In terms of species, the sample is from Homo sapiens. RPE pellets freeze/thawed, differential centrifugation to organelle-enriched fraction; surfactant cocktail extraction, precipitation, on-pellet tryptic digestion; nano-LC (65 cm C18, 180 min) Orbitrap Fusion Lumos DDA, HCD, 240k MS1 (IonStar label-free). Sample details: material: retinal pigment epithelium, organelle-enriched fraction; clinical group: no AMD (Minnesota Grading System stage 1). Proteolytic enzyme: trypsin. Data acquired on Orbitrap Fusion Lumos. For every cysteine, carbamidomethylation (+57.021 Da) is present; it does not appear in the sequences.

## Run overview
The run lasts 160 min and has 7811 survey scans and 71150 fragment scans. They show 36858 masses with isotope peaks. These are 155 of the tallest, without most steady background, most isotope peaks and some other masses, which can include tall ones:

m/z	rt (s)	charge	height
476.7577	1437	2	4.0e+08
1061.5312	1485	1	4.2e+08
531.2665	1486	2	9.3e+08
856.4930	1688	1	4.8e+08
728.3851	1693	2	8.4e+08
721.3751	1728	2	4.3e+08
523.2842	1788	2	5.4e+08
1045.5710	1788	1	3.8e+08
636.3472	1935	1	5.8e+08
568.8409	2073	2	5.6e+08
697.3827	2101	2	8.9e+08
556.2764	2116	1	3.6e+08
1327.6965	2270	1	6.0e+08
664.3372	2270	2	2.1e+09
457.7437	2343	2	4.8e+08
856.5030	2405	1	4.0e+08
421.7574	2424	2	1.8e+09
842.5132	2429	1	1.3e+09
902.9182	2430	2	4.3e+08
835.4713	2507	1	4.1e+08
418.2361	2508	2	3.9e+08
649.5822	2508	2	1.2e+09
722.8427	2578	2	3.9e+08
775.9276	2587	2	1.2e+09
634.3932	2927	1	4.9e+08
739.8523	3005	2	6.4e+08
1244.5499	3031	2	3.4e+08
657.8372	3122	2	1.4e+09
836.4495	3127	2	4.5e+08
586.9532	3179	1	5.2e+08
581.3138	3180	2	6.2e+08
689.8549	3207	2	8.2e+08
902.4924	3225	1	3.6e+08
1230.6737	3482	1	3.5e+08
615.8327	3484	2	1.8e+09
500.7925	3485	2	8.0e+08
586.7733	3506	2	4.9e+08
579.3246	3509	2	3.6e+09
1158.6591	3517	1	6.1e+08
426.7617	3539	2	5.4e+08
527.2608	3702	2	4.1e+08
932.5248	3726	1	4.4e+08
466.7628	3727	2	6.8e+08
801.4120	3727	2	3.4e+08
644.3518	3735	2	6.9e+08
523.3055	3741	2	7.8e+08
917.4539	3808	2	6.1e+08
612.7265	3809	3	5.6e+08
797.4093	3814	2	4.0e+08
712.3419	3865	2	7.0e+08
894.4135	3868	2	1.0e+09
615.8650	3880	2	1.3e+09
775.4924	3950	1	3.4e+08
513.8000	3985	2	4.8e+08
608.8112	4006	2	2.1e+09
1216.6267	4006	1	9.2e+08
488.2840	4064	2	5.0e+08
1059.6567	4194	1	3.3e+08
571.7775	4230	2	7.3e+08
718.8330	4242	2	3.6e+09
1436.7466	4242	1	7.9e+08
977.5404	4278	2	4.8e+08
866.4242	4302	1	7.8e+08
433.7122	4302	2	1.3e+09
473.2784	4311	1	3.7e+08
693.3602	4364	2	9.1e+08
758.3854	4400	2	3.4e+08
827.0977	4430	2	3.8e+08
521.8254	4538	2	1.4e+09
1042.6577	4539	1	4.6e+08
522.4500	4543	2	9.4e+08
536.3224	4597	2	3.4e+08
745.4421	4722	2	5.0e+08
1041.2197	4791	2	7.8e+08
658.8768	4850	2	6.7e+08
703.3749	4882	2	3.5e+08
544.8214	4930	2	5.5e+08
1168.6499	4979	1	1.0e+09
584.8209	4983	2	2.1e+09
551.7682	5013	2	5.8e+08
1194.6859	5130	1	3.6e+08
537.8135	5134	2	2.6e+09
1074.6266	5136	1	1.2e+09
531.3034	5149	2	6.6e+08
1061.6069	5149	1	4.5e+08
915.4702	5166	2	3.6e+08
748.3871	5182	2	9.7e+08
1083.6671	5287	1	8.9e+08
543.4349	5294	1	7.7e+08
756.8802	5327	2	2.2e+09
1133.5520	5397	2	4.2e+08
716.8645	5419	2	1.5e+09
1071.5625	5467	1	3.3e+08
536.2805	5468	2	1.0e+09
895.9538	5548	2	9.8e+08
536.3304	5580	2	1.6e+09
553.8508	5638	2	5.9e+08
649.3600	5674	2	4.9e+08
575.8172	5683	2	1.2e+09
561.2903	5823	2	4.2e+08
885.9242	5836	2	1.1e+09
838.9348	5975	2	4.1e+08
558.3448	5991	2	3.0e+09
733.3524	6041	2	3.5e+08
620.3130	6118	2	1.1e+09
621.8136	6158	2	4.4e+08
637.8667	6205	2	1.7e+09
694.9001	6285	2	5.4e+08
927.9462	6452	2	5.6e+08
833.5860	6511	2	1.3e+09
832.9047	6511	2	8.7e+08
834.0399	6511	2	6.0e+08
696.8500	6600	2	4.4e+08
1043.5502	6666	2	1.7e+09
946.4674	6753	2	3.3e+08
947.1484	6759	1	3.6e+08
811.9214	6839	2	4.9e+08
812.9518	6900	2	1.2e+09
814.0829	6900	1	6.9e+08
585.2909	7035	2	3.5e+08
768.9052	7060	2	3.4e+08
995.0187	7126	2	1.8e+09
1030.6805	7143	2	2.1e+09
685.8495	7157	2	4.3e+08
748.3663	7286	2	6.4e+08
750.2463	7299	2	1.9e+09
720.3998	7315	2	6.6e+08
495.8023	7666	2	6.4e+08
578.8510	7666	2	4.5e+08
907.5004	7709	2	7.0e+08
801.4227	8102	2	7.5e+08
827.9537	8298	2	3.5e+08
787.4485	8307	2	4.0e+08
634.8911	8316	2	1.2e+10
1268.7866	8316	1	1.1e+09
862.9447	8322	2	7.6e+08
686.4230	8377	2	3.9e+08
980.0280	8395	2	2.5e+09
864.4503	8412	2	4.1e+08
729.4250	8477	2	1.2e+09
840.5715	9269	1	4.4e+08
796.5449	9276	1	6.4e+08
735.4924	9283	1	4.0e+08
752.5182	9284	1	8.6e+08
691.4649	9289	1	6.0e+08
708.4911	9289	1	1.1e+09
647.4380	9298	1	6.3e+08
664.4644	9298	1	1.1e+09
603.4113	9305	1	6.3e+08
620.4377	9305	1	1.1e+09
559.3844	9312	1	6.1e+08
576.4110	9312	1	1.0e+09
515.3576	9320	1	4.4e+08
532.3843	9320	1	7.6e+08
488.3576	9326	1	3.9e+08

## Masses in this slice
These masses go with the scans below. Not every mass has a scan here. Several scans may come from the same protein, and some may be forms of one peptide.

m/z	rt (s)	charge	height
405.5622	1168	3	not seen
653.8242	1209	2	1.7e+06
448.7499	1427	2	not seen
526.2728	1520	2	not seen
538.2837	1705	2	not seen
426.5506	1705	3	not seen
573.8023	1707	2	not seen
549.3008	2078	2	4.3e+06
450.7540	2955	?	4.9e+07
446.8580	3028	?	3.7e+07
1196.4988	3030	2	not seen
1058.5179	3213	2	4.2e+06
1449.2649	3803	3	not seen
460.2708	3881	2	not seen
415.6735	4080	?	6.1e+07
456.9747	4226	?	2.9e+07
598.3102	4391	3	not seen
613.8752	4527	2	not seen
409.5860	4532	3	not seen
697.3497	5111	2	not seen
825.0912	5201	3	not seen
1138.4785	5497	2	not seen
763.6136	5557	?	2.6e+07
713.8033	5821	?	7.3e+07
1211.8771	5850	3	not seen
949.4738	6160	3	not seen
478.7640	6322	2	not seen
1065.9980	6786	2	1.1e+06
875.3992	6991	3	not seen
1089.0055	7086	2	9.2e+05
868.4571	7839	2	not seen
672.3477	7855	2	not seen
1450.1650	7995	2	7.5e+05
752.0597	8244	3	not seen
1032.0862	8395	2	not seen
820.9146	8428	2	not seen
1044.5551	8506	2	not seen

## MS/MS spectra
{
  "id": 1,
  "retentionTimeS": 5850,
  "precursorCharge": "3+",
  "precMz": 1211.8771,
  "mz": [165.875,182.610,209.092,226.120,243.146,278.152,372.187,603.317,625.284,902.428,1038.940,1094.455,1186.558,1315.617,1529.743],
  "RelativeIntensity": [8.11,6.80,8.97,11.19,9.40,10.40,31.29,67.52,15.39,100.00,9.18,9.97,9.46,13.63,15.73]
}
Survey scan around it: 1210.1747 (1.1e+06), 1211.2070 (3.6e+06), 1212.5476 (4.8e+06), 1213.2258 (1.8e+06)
Top hit: NKEPSEVDDAEDKCENMITIENGIPSDPLDMK - 90%
Fragment matches: 226.120: b2-NH3, 243.146: b2, 278.152: y2, 372.187: b3, 603.317: y5, 625.284: PSDPLD internal, 902.428: y8, 1094.455: b19-H2O^2+, 1315.617: y12, 1529.743: y14

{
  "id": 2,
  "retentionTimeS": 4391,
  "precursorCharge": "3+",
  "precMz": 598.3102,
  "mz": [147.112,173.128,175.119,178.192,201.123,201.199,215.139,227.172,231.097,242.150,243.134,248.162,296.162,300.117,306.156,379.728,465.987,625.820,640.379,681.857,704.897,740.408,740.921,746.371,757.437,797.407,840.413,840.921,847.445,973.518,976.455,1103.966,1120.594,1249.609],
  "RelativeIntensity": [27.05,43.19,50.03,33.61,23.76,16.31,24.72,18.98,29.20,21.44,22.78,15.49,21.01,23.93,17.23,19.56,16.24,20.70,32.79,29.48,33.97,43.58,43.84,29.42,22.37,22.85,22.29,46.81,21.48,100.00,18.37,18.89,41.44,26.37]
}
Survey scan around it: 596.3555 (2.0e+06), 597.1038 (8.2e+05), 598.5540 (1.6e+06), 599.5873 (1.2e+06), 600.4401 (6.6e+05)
Top hit: ISTEIEFPEKLEETK - 99%
Fragment matches: 147.112: y1, 173.128: a2, 201.123: b2, 248.162: y2, 681.857: y11^2+, 746.371: y12^2+, 840.413: y14^2+, 973.518: y8, 1120.594: y9, 1249.609: y10

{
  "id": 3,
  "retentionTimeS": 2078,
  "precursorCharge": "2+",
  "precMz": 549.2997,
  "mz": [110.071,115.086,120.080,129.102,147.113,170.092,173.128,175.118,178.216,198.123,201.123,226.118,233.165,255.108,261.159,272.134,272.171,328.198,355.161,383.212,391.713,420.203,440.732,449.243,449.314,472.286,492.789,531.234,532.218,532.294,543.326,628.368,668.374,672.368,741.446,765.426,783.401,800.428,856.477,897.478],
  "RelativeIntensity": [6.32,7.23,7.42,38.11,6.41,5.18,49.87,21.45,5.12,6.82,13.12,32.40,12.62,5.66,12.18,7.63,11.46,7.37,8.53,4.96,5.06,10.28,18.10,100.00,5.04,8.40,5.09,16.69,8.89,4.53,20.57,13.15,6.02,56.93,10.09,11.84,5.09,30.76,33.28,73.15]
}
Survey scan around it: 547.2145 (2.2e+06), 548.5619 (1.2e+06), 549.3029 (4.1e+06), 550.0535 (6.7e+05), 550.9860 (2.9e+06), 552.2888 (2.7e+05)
Top hit: TVPQEASLPR - 99%
Fragment matches: 173.128: a2, 175.118: y1, 198.123: PQ-CO internal, 201.123: b2, 226.118: PQ internal, 272.171: y2, 355.161: PQE internal, 391.713: y7-H2O^2+, 440.732: y8-NH3^2+, 449.243: y8^2+, 472.286: y4, 543.326: y5, 672.368: y6, 783.401: y7-NH3, 800.428: y7, 897.478: y8

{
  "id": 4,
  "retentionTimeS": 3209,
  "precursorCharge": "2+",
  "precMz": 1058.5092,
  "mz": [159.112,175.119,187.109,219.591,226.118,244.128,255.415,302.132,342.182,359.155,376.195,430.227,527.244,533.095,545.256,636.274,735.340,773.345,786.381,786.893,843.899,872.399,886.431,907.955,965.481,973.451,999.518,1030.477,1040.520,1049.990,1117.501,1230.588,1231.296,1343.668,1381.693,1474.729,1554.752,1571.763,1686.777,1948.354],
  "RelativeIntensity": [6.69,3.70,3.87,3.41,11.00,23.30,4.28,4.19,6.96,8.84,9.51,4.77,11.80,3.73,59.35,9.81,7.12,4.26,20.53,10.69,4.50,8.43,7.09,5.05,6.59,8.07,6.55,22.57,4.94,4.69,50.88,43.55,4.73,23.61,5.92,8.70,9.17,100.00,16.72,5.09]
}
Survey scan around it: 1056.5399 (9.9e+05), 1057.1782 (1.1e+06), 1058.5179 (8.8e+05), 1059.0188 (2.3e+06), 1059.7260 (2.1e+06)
Top hit: SVDKDPMLLSGTHVMEGSGR - 99%
Fragment matches: 159.112: a2, 175.119: y1, 187.109: b2, 244.128: DK internal, 302.132: b3, 342.182: PML internal, 359.155: DKD internal, 376.195: y4, 430.227: b4, 527.244: b5-H2O, 545.256: b5, 636.274: y6, 735.340: y7, 773.345: b7, 786.381: y15^2+, 843.899: y16^2+, 872.399: y8, 886.431: b8, 907.955: y17^2+, 973.451: y9, 999.518: b9, 1030.477: y10, 1049.990: precursor-NH3^2+, 1117.501: y11, 1230.588: y12, 1343.668: y13, 1381.693: b13, 1474.729: y14, 1554.752: y15-NH3, 1571.763: y15, 1686.777: y16

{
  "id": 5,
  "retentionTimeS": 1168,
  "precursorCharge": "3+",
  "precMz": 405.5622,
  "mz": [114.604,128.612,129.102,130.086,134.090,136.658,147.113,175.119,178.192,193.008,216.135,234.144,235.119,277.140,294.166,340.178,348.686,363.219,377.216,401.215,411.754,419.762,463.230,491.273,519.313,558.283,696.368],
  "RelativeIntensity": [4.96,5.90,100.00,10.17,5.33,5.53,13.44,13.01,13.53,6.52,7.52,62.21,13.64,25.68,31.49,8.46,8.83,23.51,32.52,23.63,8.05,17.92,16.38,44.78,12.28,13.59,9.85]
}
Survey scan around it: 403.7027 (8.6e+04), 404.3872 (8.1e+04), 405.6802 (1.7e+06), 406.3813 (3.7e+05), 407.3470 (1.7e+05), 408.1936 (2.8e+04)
Top hit: HRPKPHLDSK - 99%
Fragment matches: 129.102: y1-H2O, 130.086: y1-NH3, 147.113: y1, 216.135: y2-H2O, 234.144: y2, 235.119: PH internal, 277.140: b2-NH3, 294.166: b2, 340.178: y6-NH3^2+, 348.686: y6^2+, 363.219: a3, 377.216: b6^2+, 463.230: PHLD internal, 491.273: b8^2+, 519.313: b4, 696.368: y6

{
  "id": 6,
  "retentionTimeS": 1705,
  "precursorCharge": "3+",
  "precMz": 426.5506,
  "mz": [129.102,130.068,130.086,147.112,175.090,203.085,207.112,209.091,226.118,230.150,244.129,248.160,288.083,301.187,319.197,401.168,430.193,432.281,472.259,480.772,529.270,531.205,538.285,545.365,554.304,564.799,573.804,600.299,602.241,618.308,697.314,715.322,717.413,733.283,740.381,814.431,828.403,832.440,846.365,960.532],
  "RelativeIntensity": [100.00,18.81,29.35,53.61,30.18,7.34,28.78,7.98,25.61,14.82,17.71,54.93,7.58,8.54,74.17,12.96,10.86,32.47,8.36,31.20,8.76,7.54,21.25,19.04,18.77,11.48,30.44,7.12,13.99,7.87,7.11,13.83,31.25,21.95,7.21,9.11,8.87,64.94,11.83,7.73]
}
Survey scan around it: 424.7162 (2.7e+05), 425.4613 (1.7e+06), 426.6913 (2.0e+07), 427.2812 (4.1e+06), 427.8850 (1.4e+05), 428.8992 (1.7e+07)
Top hit: MADKDGDLIATK - 99%
Fragment matches: 129.102: y1-H2O, 130.086: y1-NH3, 147.112: y1, 175.090: a2, 203.085: b2, 230.150: y2-H2O, 244.129: DK internal, 248.160: y2, 288.083: DGD internal, 301.187: y3-H2O, 319.197: y3, 401.168: DGDL internal, 430.193: ADKD internal, 432.281: y4, 472.259: y9-NH3^2+, 480.772: y9^2+, 538.285: y10^2+, 545.365: y5, 564.799: y11-H2O^2+, 573.804: y11^2+, 717.413: y7, 733.283: b7, 814.431: y8-H2O, 832.440: y8, 846.365: b8, 960.532: y9

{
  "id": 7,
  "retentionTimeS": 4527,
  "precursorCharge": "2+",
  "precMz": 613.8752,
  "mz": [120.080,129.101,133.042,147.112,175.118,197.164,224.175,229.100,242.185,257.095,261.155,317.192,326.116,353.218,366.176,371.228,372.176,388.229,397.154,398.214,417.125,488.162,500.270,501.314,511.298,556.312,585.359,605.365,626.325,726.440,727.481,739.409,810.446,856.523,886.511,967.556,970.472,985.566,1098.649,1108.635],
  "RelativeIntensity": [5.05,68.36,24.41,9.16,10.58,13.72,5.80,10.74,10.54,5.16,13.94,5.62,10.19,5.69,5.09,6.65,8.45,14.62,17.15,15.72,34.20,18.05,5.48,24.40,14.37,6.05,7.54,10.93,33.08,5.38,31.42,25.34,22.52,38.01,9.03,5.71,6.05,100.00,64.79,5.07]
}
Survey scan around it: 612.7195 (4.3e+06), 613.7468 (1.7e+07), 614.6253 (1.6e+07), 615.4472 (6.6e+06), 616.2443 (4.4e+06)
Top hit: KLEELLLAAAR - 99%
Fragment matches: 175.118: y1, 224.175: b2-H2O, 242.185: b2, 317.192: y3, 353.218: b3-H2O, 371.228: b3, 372.176: LEE internal, 388.229: y4, 500.270: b4, 501.314: y5, 605.365: precursor-NH3^2+, 726.440: b6, 727.481: y7, 856.523: y8, 967.556: y9-H2O, 985.566: y9, 1098.649: y10

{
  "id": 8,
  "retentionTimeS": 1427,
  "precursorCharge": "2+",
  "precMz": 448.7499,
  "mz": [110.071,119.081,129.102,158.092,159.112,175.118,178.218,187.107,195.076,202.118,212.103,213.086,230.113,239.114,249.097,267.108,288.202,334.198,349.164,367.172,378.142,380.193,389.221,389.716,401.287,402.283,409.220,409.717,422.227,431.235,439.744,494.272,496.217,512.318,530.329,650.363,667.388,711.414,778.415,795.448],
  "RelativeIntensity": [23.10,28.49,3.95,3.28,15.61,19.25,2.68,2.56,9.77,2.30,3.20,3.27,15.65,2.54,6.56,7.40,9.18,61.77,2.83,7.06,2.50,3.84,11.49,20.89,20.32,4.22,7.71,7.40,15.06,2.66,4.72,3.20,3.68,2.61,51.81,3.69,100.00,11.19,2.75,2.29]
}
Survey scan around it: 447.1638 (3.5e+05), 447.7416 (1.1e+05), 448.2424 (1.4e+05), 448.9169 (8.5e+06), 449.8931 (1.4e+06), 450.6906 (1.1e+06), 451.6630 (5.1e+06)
Top hit: TQHEILR - 99%
Fragment matches: 110.071: H immonium, 158.092: y1-NH3, 175.118: y1, 202.118: a2, 212.103: b2-H2O, 213.086: b2-NH3, 230.113: b2, 239.114: HE-CO internal, 249.097: HE-H2O internal, 267.108: HE internal, 288.202: y2, 334.198: y5^2+, 349.164: b3-H2O, 367.172: b3, 380.193: HEI internal, 389.221: y6-H2O^2+, 389.716: y6-NH3^2+, 401.287: y3, 439.744: precursor-H2O^2+, 496.217: b4, 512.318: y4-H2O, 530.329: y4, 650.363: y5-NH3, 667.388: y5, 778.415: y6-NH3, 795.448: y6

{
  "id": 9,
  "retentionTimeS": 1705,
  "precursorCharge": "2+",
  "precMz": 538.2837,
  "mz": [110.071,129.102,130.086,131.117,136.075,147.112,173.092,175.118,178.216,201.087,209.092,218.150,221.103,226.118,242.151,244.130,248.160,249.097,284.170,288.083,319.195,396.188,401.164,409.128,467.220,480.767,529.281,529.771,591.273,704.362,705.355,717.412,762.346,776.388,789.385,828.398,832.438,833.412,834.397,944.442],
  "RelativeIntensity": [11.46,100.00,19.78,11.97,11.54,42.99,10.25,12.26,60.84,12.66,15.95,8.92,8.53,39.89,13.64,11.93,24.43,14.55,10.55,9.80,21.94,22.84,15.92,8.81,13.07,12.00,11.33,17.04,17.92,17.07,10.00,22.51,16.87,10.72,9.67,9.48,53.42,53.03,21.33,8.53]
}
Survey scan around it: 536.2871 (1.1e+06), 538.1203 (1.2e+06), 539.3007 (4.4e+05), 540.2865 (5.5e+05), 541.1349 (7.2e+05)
Against scan 6, the neutral mass is about 202.08 Da lighter. The peaks in common include scan 6's y1, y2, y3, y7, y8 and y9^2+.
Top hit: DKDGDLIATK - 99%
Fragment matches: 129.102: y1-H2O, 130.086: y1-NH3, 147.112: y1, 226.118: b2-H2O, 244.130: b2, 248.160: y2, 288.083: DGD internal, 319.195: y3, 401.164: DGDL internal, 480.767: y9^2+, 529.281: precursor-H2O^2+, 529.771: precursor-NH3^2+, 717.412: y7, 828.398: b8, 832.438: y8

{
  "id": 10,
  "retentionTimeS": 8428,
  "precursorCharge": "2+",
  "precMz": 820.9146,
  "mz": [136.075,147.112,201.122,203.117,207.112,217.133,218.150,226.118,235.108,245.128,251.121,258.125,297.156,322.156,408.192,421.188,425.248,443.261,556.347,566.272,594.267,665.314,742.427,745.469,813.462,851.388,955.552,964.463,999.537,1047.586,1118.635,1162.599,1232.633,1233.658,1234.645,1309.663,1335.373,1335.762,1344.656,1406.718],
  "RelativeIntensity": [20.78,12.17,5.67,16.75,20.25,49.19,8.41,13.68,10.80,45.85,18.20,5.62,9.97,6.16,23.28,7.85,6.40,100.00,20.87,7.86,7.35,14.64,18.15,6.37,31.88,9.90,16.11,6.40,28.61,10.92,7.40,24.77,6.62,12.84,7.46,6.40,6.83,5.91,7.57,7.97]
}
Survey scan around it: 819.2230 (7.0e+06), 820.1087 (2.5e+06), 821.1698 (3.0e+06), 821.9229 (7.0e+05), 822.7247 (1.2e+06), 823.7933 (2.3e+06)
Top hit: AYPFYWAWLPQAK - 99%
Fragment matches: 136.075: Y immonium, 147.112: y1, 201.122: y2-NH3, 207.112: a2, 217.133: PF-CO internal, 218.150: y2, 226.118: PQ internal, 235.108: b2, 245.128: PF internal, 258.125: WA internal, 297.156: PQA internal, 408.192: YPF internal, 421.188: YWA internal, 425.248: y4-H2O, 443.261: y4, 556.347: y5, 594.267: PFYW internal, 742.427: y6, 813.462: y7, 851.388: PFYWAW internal, 999.537: y8, 1162.599: y9, 1309.663: y10, 1406.718: y11

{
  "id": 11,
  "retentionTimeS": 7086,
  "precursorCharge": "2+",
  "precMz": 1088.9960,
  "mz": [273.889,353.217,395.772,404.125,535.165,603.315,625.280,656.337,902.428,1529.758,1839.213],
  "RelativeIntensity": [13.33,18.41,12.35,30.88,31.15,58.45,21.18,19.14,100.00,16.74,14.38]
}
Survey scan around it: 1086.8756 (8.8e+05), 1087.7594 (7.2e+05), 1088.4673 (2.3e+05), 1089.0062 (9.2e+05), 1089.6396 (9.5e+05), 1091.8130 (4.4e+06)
Against scan 1, this peptide measures about 1456.63 Da lighter. Recurring here: that scan's y5, y8 and y14.
Top hit: CENMITIENGIPSDPLDMK - 90%
Fragment matches: 404.125: b3, 535.165: b4, 603.315: y5, 625.280: PSDPLD internal, 902.428: y8, 1529.758: y14

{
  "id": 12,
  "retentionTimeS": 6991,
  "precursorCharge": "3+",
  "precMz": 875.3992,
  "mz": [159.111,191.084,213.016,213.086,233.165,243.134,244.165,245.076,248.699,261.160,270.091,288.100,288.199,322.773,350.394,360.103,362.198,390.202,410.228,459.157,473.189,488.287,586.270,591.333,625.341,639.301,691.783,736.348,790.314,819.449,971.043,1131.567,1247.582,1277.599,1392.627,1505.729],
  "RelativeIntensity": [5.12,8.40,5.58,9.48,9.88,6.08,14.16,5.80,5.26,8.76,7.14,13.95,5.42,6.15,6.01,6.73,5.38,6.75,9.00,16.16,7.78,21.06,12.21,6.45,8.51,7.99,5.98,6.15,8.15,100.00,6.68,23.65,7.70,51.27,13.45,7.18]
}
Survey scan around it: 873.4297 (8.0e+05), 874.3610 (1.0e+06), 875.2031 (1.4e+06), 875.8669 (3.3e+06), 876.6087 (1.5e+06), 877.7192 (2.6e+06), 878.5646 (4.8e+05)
Top hit: MSSVELDDELLDPDMDPPHPFPK - 90%
Fragment matches: 191.084: a2, 213.086: DP internal, 243.134: EL internal, 244.165: y2, 245.076: DE internal, 288.100: b3-H2O, 360.103: DDE internal, 410.228: y7^2+, 459.157: DPDM internal, 473.189: ELDD internal, 488.287: y4, 625.341: y5, 639.301: y11^2+, 819.449: y7, 1277.599: y11, 1392.627: y12, 1505.729: y13

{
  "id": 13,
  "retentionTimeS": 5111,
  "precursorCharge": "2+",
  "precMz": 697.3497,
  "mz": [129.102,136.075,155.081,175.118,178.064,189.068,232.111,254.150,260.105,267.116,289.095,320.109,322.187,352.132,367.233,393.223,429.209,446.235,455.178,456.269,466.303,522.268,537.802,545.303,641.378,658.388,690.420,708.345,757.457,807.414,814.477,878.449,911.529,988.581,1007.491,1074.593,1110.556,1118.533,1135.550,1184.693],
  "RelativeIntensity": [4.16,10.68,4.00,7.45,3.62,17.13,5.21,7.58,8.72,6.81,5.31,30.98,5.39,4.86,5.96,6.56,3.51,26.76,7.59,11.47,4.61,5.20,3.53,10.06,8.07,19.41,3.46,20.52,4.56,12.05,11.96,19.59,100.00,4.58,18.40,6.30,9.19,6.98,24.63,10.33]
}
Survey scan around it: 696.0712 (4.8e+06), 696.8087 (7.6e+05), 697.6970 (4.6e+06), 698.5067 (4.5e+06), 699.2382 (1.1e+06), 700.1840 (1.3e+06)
Top hit: MGMYPGVLVPSSR - 99%
Fragment matches: 136.075: Y immonium, 155.081: PG internal, 175.118: y1, 189.068: b2, 254.150: PGV internal, 320.109: b3, 352.132: GMY internal, 367.233: PGVL internal, 429.209: y4-NH3, 446.235: y4, 456.269: y9^2+, 466.303: PGVLV internal, 537.802: y10^2+, 545.303: y5, 658.388: y6, 757.457: y7, 814.477: y8, 911.529: y9, 1074.593: y10
Likely co-fragmented peptide: VCQEAVWEAFR [z=2] - 260.105: b2, 322.187: y2, 393.223: y3, 522.268: y4, 708.345: y5, 807.414: y6, 878.449: y7, 1007.491: y8, 1135.550: y9

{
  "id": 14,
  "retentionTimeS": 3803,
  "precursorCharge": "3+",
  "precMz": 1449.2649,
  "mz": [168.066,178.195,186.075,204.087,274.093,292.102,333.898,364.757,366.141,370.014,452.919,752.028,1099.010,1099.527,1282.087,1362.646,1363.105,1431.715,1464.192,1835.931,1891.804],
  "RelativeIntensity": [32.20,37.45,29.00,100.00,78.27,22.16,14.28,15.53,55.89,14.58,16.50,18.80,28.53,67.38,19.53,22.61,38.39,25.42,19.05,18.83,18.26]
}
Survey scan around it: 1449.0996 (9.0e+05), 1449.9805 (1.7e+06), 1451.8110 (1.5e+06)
Top hit: no peptide assigned

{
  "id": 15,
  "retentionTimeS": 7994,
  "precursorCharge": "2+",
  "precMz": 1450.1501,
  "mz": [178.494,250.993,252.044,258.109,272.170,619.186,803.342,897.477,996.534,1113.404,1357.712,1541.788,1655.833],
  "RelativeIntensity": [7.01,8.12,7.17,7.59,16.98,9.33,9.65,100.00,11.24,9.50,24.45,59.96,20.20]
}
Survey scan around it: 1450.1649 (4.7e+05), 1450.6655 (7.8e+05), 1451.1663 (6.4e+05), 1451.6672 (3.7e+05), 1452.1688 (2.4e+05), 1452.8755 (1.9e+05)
Top hit: ECTMDLSEFMNPSPYTVPQEASLPR - 90%
Fragment matches: 258.109: QE internal, 272.170: y2, 619.186: b5-H2O, 897.477: y8, 996.534: y9, 1113.404: b9, 1357.712: y12, 1541.788: y14, 1655.833: y15

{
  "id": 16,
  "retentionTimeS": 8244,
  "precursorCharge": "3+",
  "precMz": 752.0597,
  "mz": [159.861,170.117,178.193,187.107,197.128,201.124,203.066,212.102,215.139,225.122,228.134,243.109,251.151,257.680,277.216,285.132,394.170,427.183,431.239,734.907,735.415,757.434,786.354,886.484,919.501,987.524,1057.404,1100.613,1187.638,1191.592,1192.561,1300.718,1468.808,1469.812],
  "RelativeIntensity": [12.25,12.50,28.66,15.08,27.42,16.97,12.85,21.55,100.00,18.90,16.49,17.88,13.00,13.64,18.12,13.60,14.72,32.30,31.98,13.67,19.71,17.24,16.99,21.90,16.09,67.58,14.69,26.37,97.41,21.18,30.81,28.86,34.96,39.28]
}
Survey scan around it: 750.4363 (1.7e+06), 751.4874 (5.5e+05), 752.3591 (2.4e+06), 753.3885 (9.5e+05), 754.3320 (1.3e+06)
Top hit: ELSDVQNPAISITENVLHFK - 90%
Fragment matches: 201.124: LS internal, 203.066: SD internal, 212.102: NP internal, 215.139: a2, 225.122: b2-H2O, 228.134: VQ internal, 243.109: QN internal, 251.151: LH internal, 285.132: HF internal, 427.183: b4-H2O, 431.239: y3, 734.907: y13^2+, 735.415: y13^2+ M+1, 757.434: y6, 786.354: b7, 886.484: y7, 987.524: y8, 1100.613: y9, 1187.638: y10, 1300.718: y11, 1468.808: y13, 1469.812: y13 M+1

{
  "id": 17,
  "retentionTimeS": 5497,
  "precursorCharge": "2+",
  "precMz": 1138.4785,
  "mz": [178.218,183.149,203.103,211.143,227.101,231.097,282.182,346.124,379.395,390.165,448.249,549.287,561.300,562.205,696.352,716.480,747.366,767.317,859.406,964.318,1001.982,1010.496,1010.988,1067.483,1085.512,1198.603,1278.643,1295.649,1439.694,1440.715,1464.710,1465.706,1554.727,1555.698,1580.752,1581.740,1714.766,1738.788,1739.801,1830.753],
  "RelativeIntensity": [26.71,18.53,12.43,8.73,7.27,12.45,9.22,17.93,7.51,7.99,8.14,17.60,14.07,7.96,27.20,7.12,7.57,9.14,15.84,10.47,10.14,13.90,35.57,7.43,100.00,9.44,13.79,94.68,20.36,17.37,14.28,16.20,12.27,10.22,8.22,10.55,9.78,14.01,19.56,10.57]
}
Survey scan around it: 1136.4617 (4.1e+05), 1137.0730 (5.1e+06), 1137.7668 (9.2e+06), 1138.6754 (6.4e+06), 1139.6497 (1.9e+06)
Top hit: TEDTDCDGSPLPEYFTEATK - 99%
Fragment matches: 183.149: PL-CO internal, 203.103: a2, 211.143: PL internal, 227.101: PE internal, 231.097: b2, 346.124: b3, 390.165: PEY internal, 448.249: y4, 549.287: y5, 562.205: b5, 696.352: y6, 747.366: PLPEYF internal, 859.406: y7, 1085.512: y9, 1198.603: y10, 1278.643: y11-NH3, 1295.649: y11, 1439.694: y13, 1554.727: y14, 1714.766: y15

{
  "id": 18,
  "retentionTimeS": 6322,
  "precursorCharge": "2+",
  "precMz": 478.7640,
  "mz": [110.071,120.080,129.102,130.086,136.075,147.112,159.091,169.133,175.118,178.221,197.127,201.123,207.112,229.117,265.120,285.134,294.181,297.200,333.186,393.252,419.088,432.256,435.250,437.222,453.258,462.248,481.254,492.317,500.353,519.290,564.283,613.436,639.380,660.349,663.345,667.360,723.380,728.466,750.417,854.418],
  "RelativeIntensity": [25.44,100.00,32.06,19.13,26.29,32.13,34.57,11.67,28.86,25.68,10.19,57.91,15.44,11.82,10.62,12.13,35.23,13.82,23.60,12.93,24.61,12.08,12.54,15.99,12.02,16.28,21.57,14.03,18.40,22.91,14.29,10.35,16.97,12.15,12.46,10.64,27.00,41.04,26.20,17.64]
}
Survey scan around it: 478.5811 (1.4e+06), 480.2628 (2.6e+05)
Top hit: SFT(-18.01)FVVFK - 50% / S(-18.01)FTFVVFK - 40%
Fragment matches, assuming the first: 120.080: F immonium, 129.102: y1-H2O, 130.086: y1-NH3, 147.112: y1, 207.112: a2, 294.181: y2, 393.252: y3, 435.250: y7^2+, 492.317: y4, 564.283: b5, 639.380: y5, 663.345: b6

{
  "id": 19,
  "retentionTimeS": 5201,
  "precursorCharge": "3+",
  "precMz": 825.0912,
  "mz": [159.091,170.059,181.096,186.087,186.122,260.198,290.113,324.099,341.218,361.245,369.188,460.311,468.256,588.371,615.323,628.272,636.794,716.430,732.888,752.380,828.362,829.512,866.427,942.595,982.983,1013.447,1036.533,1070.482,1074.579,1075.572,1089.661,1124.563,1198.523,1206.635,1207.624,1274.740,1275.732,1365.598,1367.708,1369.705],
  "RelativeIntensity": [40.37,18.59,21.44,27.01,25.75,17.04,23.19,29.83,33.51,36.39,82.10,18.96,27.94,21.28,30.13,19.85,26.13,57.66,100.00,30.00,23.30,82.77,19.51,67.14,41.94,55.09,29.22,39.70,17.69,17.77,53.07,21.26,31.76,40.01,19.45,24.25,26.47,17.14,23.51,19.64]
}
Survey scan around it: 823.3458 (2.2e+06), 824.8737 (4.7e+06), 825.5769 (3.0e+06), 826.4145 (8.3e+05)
Top hit: unidentified
Part of the spectrum fits: WEDRGPSGQGQGQFLIQQVTLK [z=3] - 260.198: y2, 361.245: y3, 460.311: y4, 588.371: y5, 716.430: y6, 828.362: b7, 829.512: y7, 942.595: y8, 1013.447: b9, 1089.661: y9, 1198.523: b11, 1274.740: y11

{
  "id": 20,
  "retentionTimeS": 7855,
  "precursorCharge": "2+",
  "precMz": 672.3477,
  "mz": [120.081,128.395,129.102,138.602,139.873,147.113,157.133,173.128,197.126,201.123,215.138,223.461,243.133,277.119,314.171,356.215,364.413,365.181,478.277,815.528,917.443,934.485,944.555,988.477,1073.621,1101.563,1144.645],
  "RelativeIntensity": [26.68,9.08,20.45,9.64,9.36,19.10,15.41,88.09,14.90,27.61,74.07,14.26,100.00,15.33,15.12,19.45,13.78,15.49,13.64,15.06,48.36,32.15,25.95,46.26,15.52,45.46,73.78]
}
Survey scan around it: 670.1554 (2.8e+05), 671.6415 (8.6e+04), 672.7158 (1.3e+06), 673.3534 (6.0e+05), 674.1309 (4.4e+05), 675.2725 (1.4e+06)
Top hit: LELAFEYLMSK - 99%
Fragment matches: 120.081: F immonium, 129.102: y1-H2O, 147.113: y1, 215.138: a2, 243.133: b2, 277.119: FE internal, 314.171: ELA internal, 356.215: b3, 365.181: y3, 917.443: y7, 988.477: y8, 1101.563: y9

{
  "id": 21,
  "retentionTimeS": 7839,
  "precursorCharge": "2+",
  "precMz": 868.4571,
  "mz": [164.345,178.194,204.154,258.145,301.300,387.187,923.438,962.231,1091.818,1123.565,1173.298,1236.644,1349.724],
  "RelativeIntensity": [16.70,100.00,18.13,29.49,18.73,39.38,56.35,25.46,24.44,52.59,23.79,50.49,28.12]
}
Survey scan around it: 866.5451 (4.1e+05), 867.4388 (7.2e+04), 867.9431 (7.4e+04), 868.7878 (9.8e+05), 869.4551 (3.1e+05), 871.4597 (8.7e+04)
Top hit: no confident match

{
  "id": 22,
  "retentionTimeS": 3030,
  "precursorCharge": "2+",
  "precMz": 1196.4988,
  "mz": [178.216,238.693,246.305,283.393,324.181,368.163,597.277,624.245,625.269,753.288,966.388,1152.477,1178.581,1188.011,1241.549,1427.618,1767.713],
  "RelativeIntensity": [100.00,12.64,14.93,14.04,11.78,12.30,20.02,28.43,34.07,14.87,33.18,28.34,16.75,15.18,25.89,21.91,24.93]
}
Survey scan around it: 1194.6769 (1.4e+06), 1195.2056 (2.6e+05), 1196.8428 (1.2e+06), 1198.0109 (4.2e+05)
Top hit: TQSGNHPEDWPVYQEGCMEK - 90%
Fragment matches: 624.245: y5, 625.269: b6, 753.288: y6, 966.388: b9, 1152.477: b10, 1767.713: y14

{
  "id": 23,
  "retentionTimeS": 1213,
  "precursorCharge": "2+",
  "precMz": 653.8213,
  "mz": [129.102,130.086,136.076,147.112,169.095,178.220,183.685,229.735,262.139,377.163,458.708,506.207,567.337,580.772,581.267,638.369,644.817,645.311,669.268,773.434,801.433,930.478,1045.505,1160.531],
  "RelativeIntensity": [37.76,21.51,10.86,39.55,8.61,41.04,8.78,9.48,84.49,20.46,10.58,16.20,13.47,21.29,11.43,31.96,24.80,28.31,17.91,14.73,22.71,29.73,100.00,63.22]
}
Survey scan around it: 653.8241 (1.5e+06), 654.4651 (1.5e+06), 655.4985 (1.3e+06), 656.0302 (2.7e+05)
Top hit: HLNHLDISDDK - 90%
Fragment matches: 129.102: y1-H2O, 130.086: y1-NH3, 147.112: y1, 262.139: y2, 377.163: y3, 580.772: b10^2+, 644.817: precursor-H2O^2+, 645.311: precursor-NH3^2+, 930.478: b8, 1045.505: b9, 1160.531: b10

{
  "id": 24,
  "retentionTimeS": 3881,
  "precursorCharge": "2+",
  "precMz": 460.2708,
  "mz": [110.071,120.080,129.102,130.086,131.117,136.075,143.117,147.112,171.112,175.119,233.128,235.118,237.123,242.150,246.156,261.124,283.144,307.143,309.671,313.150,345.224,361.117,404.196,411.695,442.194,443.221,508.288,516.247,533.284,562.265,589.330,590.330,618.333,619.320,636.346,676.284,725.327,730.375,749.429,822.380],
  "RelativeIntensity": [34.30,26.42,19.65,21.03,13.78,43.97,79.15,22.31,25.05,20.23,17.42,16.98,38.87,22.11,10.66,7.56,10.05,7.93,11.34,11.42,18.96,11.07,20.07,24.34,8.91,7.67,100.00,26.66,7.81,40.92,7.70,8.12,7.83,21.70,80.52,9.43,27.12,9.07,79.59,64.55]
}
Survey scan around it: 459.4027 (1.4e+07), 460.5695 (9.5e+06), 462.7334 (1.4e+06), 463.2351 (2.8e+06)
Top hit: GILQYVAR - 99%
Fragment matches: 136.075: Y immonium, 143.117: a2, 171.112: b2, 175.119: y1, 242.150: LQ internal, 246.156: y2, 345.224: y3, 508.288: y4, 619.320: y5-NH3, 636.346: y5, 749.429: y6

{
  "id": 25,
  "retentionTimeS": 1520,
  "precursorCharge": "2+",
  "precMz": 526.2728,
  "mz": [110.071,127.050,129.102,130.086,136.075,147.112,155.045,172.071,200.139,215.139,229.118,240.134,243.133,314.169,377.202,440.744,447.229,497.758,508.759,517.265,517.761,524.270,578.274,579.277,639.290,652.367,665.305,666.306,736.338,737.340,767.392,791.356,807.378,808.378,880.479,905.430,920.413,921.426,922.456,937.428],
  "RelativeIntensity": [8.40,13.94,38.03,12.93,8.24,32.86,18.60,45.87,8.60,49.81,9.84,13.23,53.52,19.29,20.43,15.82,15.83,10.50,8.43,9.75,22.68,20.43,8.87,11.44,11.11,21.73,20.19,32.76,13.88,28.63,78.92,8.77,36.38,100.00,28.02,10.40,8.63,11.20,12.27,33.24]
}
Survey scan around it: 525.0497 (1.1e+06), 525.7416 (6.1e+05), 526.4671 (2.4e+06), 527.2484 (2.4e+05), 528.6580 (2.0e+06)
Top hit: GNIDKFTEK - 99%
Fragment matches: 129.102: y1-H2O, 130.086: y1-NH3, 147.112: y1, 155.045: b2-NH3, 172.071: b2, 377.202: y3, 440.744: y7^2+, 497.758: y8^2+, 517.265: precursor-H2O^2+, 517.761: precursor-NH3^2+, 524.270: y4, 652.367: y5, 767.392: y6, 880.479: y7, 905.430: b8
Likely co-fragmented peptide: IEAASMSGAGR [z=2] - 243.133: b2, 314.169: b3, 447.229: y5, 578.274: y6, 665.305: y7, 736.338: y8, 807.378: y9

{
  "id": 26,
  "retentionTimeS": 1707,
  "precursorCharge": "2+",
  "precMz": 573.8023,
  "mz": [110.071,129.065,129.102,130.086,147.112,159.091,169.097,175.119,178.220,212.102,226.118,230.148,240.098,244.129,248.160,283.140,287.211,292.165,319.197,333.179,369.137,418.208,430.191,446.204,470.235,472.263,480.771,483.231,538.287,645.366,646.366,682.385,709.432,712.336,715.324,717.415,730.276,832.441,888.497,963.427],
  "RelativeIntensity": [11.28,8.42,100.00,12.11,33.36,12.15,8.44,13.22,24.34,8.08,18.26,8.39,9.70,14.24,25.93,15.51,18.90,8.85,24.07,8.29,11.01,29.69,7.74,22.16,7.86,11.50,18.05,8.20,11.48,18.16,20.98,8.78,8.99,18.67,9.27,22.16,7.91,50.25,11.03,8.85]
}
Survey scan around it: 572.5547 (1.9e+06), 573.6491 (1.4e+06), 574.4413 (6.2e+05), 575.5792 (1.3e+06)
Against scan 9, this peptide measures about 71.04 Da heavier. Shared peaks include that scan's y1, y2, y3, y7, y8 and y9^2+.
Top hit: ADKDGDLIATK - 99%
Fragment matches: 129.102: y1-H2O, 130.086: y1-NH3, 147.112: y1, 230.148: y2-H2O, 248.160: y2, 319.197: y3, 430.191: b4, 480.771: y9^2+, 538.287: y10^2+, 715.324: b7, 717.415: y7, 832.441: y8

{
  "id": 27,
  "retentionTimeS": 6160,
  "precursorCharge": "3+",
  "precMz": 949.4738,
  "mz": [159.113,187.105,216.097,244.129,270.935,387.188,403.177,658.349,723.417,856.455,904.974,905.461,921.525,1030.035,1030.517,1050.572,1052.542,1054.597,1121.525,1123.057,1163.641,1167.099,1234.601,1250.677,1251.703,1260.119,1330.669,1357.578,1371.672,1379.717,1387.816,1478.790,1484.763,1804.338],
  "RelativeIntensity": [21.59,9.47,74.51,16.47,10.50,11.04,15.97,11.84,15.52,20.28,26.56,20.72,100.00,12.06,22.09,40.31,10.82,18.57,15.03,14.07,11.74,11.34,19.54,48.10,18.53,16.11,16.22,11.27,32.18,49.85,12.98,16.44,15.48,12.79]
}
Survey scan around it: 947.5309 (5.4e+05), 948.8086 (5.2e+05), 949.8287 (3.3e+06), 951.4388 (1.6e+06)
Top hit: SQLGESSVSYPNIIHIDSENLSETVK - 90%
Fragment matches: 216.097: b2, 387.188: LGES internal, 856.455: y15^2+, 904.974: y16^2+, 1030.035: y18^2+, 1121.525: y10, 1123.057: y20^2+, 1234.601: y11, 1371.672: y12, 1484.763: y13
Likely co-fragmented peptide: WSFVESLEPSHVVQVR [z=2] - 921.525: y8, 1050.572: y9, 1250.677: y11, 1379.717: y12, 1478.790: y13

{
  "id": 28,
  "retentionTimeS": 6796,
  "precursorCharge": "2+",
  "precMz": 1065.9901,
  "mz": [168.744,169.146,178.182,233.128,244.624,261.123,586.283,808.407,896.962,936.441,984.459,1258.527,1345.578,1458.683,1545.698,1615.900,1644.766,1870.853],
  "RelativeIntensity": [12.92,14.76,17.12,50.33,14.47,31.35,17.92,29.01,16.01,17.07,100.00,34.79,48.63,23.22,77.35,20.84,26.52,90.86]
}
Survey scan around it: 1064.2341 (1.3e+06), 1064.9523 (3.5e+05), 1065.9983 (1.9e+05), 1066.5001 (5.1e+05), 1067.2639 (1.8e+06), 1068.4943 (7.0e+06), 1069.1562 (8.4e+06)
Top hit: YPPEVSISGYDDNWYLGR - 90%
Fragment matches: 233.128: a2, 261.123: b2, 586.283: b5, 808.407: y6, 984.459: y17^2+, 1345.578: y11, 1458.683: y12, 1545.698: y13, 1644.766: y14, 1870.853: y16

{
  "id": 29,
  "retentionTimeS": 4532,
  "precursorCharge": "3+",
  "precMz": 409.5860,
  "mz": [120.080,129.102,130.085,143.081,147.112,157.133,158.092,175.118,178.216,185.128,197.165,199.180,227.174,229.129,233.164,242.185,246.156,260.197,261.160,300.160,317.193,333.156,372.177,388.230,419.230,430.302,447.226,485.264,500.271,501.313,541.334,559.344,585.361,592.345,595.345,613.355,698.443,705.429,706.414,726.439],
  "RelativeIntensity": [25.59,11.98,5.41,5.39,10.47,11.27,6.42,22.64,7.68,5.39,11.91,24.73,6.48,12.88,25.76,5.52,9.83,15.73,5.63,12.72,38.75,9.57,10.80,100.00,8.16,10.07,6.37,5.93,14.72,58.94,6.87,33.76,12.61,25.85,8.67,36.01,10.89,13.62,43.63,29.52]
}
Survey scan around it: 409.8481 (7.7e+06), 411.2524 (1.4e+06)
The same neutral mass as scan 7, in a different charge state and at about the same time. Recurring here: scan 7's b2, b4, b6, y1, y3, y4 and y5.
Top hit: KLEELLLAAAR - 99%
Fragment matches: 143.081: AA internal, 157.133: LA-CO internal, 158.092: y1-NH3, 175.118: y1, 185.128: LA internal, 199.180: LL-CO internal, 227.174: LL internal, 229.129: y2-NH3, 242.185: b2, 246.156: y2, 317.193: y3, 372.177: LEE internal, 388.230: y4, 485.264: LEEL internal, 500.271: b4, 501.313: y5, 585.361: a5, 595.345: b5-H2O, 613.355: b5, 698.443: a6, 726.439: b6

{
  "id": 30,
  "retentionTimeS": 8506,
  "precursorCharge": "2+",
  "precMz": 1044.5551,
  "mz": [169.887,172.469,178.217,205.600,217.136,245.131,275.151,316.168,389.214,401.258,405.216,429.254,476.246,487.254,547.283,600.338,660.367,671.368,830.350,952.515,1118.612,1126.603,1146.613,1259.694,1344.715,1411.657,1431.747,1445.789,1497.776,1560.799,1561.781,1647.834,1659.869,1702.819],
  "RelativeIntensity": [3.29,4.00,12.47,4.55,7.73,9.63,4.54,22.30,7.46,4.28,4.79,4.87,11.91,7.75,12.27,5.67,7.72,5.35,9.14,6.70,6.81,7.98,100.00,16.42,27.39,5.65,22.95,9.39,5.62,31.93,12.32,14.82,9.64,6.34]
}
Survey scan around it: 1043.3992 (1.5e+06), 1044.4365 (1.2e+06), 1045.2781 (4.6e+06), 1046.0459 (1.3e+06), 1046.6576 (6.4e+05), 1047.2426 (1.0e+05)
Top hit: MLALVESPESMILLGSIER - 90%
Fragment matches: 217.136: a2, 245.131: b2, 316.168: b3, 401.258: a4, 429.254: b4, 487.254: y4-NH3, 1118.612: y10, 1344.715: y12, 1431.747: y13, 1560.799: y14, 1659.869: y15
Likely co-fragmented peptide: EALQSDWLPFELLASGGQK [z=2] - 389.214: y4, 476.246: y5, 547.283: y6, 660.367: y7, 1146.613: y11, 1259.694: y12, 1647.834: y15

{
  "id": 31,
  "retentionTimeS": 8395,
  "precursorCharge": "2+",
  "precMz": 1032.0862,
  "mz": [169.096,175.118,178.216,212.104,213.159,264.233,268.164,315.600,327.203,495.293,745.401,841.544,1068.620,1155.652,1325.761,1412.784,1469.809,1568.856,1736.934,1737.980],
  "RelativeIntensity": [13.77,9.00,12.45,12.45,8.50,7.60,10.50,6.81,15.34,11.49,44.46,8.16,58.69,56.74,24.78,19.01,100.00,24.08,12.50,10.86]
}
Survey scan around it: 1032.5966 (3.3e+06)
Top hit: VINPAVGSGLSPLLPLAMSAR - 99%
Fragment matches: 169.096: PA internal, 175.118: y1, 212.104: NP internal, 213.159: b2, 268.164: PAV internal, 327.203: b3, 495.293: b5, 745.401: y7, 1068.620: y10, 1155.652: y11, 1325.761: y13, 1412.784: y14, 1469.809: y15

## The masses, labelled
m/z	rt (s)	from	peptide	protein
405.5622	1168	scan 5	HRPKPHLDSK	SPATA20
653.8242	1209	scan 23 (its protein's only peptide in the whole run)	HLNHLDISDDK	ZYG11B (rests on one peptide)
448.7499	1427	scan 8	TQHEILR	LMAN1
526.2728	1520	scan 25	GNIDKFTEK	CLCN7
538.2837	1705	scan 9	DKDGDLIATK	CALU
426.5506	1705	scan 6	MADKDGDLIATK	CALU
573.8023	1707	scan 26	ADKDGDLIATK	CALU
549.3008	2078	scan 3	TVPQEASLPR	CLCN7
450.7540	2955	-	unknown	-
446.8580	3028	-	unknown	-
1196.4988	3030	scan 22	TQSGNHPEDWPVYQEGCMEK	CD82
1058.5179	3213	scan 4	SVDKDPMLLSGTHVMEGSGR	ATP2B2
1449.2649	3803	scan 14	unknown	-
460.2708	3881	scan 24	GILQYVAR	SPATA20
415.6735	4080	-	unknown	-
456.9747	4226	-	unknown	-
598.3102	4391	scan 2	ISTEIEFPEKLEETK	VEPH1
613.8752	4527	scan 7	KLEELLLAAAR	OSBPL1A
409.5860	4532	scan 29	KLEELLLAAAR	OSBPL1A
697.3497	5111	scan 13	MGMYPGVLVPSSR	ARSA
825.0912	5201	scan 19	unknown	-
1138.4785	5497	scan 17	TEDTDCDGSPLPEYFTEATK	PTPN13
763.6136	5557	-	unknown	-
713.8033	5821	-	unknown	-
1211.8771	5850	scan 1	NKEPSEVDDAEDKCENMITIENGIPSDPLDMK	CLTRN
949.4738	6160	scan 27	SQLGESSVSYPNIIHIDSENLSETVK	VEPH1
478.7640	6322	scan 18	SFT(-18.01)FVVFK (site uncertain)	CPT1A
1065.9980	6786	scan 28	YPPEVSISGYDDNWYLGR	NECTIN2
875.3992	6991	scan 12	MSSVELDDELLDPDMDPPHPFPK	CLCN7
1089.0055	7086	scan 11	CENMITIENGIPSDPLDMK	CLTRN
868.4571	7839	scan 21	unknown	-
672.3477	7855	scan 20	LELAFEYLMSK	SNX17
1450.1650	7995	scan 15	ECTMDLSEFMNPSPYTVPQEASLPR	CLCN7
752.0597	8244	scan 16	ELSDVQNPAISITENVLHFK	HACD3
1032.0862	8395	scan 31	VINPAVGSGLSPLLPLAMSAR	CCDC22
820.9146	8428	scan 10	AYPFYWAWLPQAK	PI4K2A
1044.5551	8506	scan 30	MLALVESPESMILLGSIER	CLCN2

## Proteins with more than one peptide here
- Scans 1 and 11: 2 peptides of Collectrin (CLTRN, Q9HBJ8). These scans cover residues 173-204 of its 222 residues.
- Scans 2 and 27: 2 peptides of Ventricular zone-expressed PH domain-containing protein homolog 1 (VEPH1, Q14D04). These scans cover residues 379-393 and 501-526 of its 833 residues.
- Scans 3, 12, 15 and 25: 4 peptides of H(+)/Cl(-) exchange transporter 7 (CLCN7, P51798). These scans cover residues 59-81, 161-169 and 732-756 of its 805 residues.
- Scans 5 and 24: 2 peptides of Spermatogenesis-associated protein 20 (SPATA20, Q8TB22). These scans cover residues 363-370 and 494-503 of its 786 residues.
- Scans 6, 9 and 26: 3 peptides of Calumenin (CALU, O43852). These scans cover residues 162-173 of its 315 residues.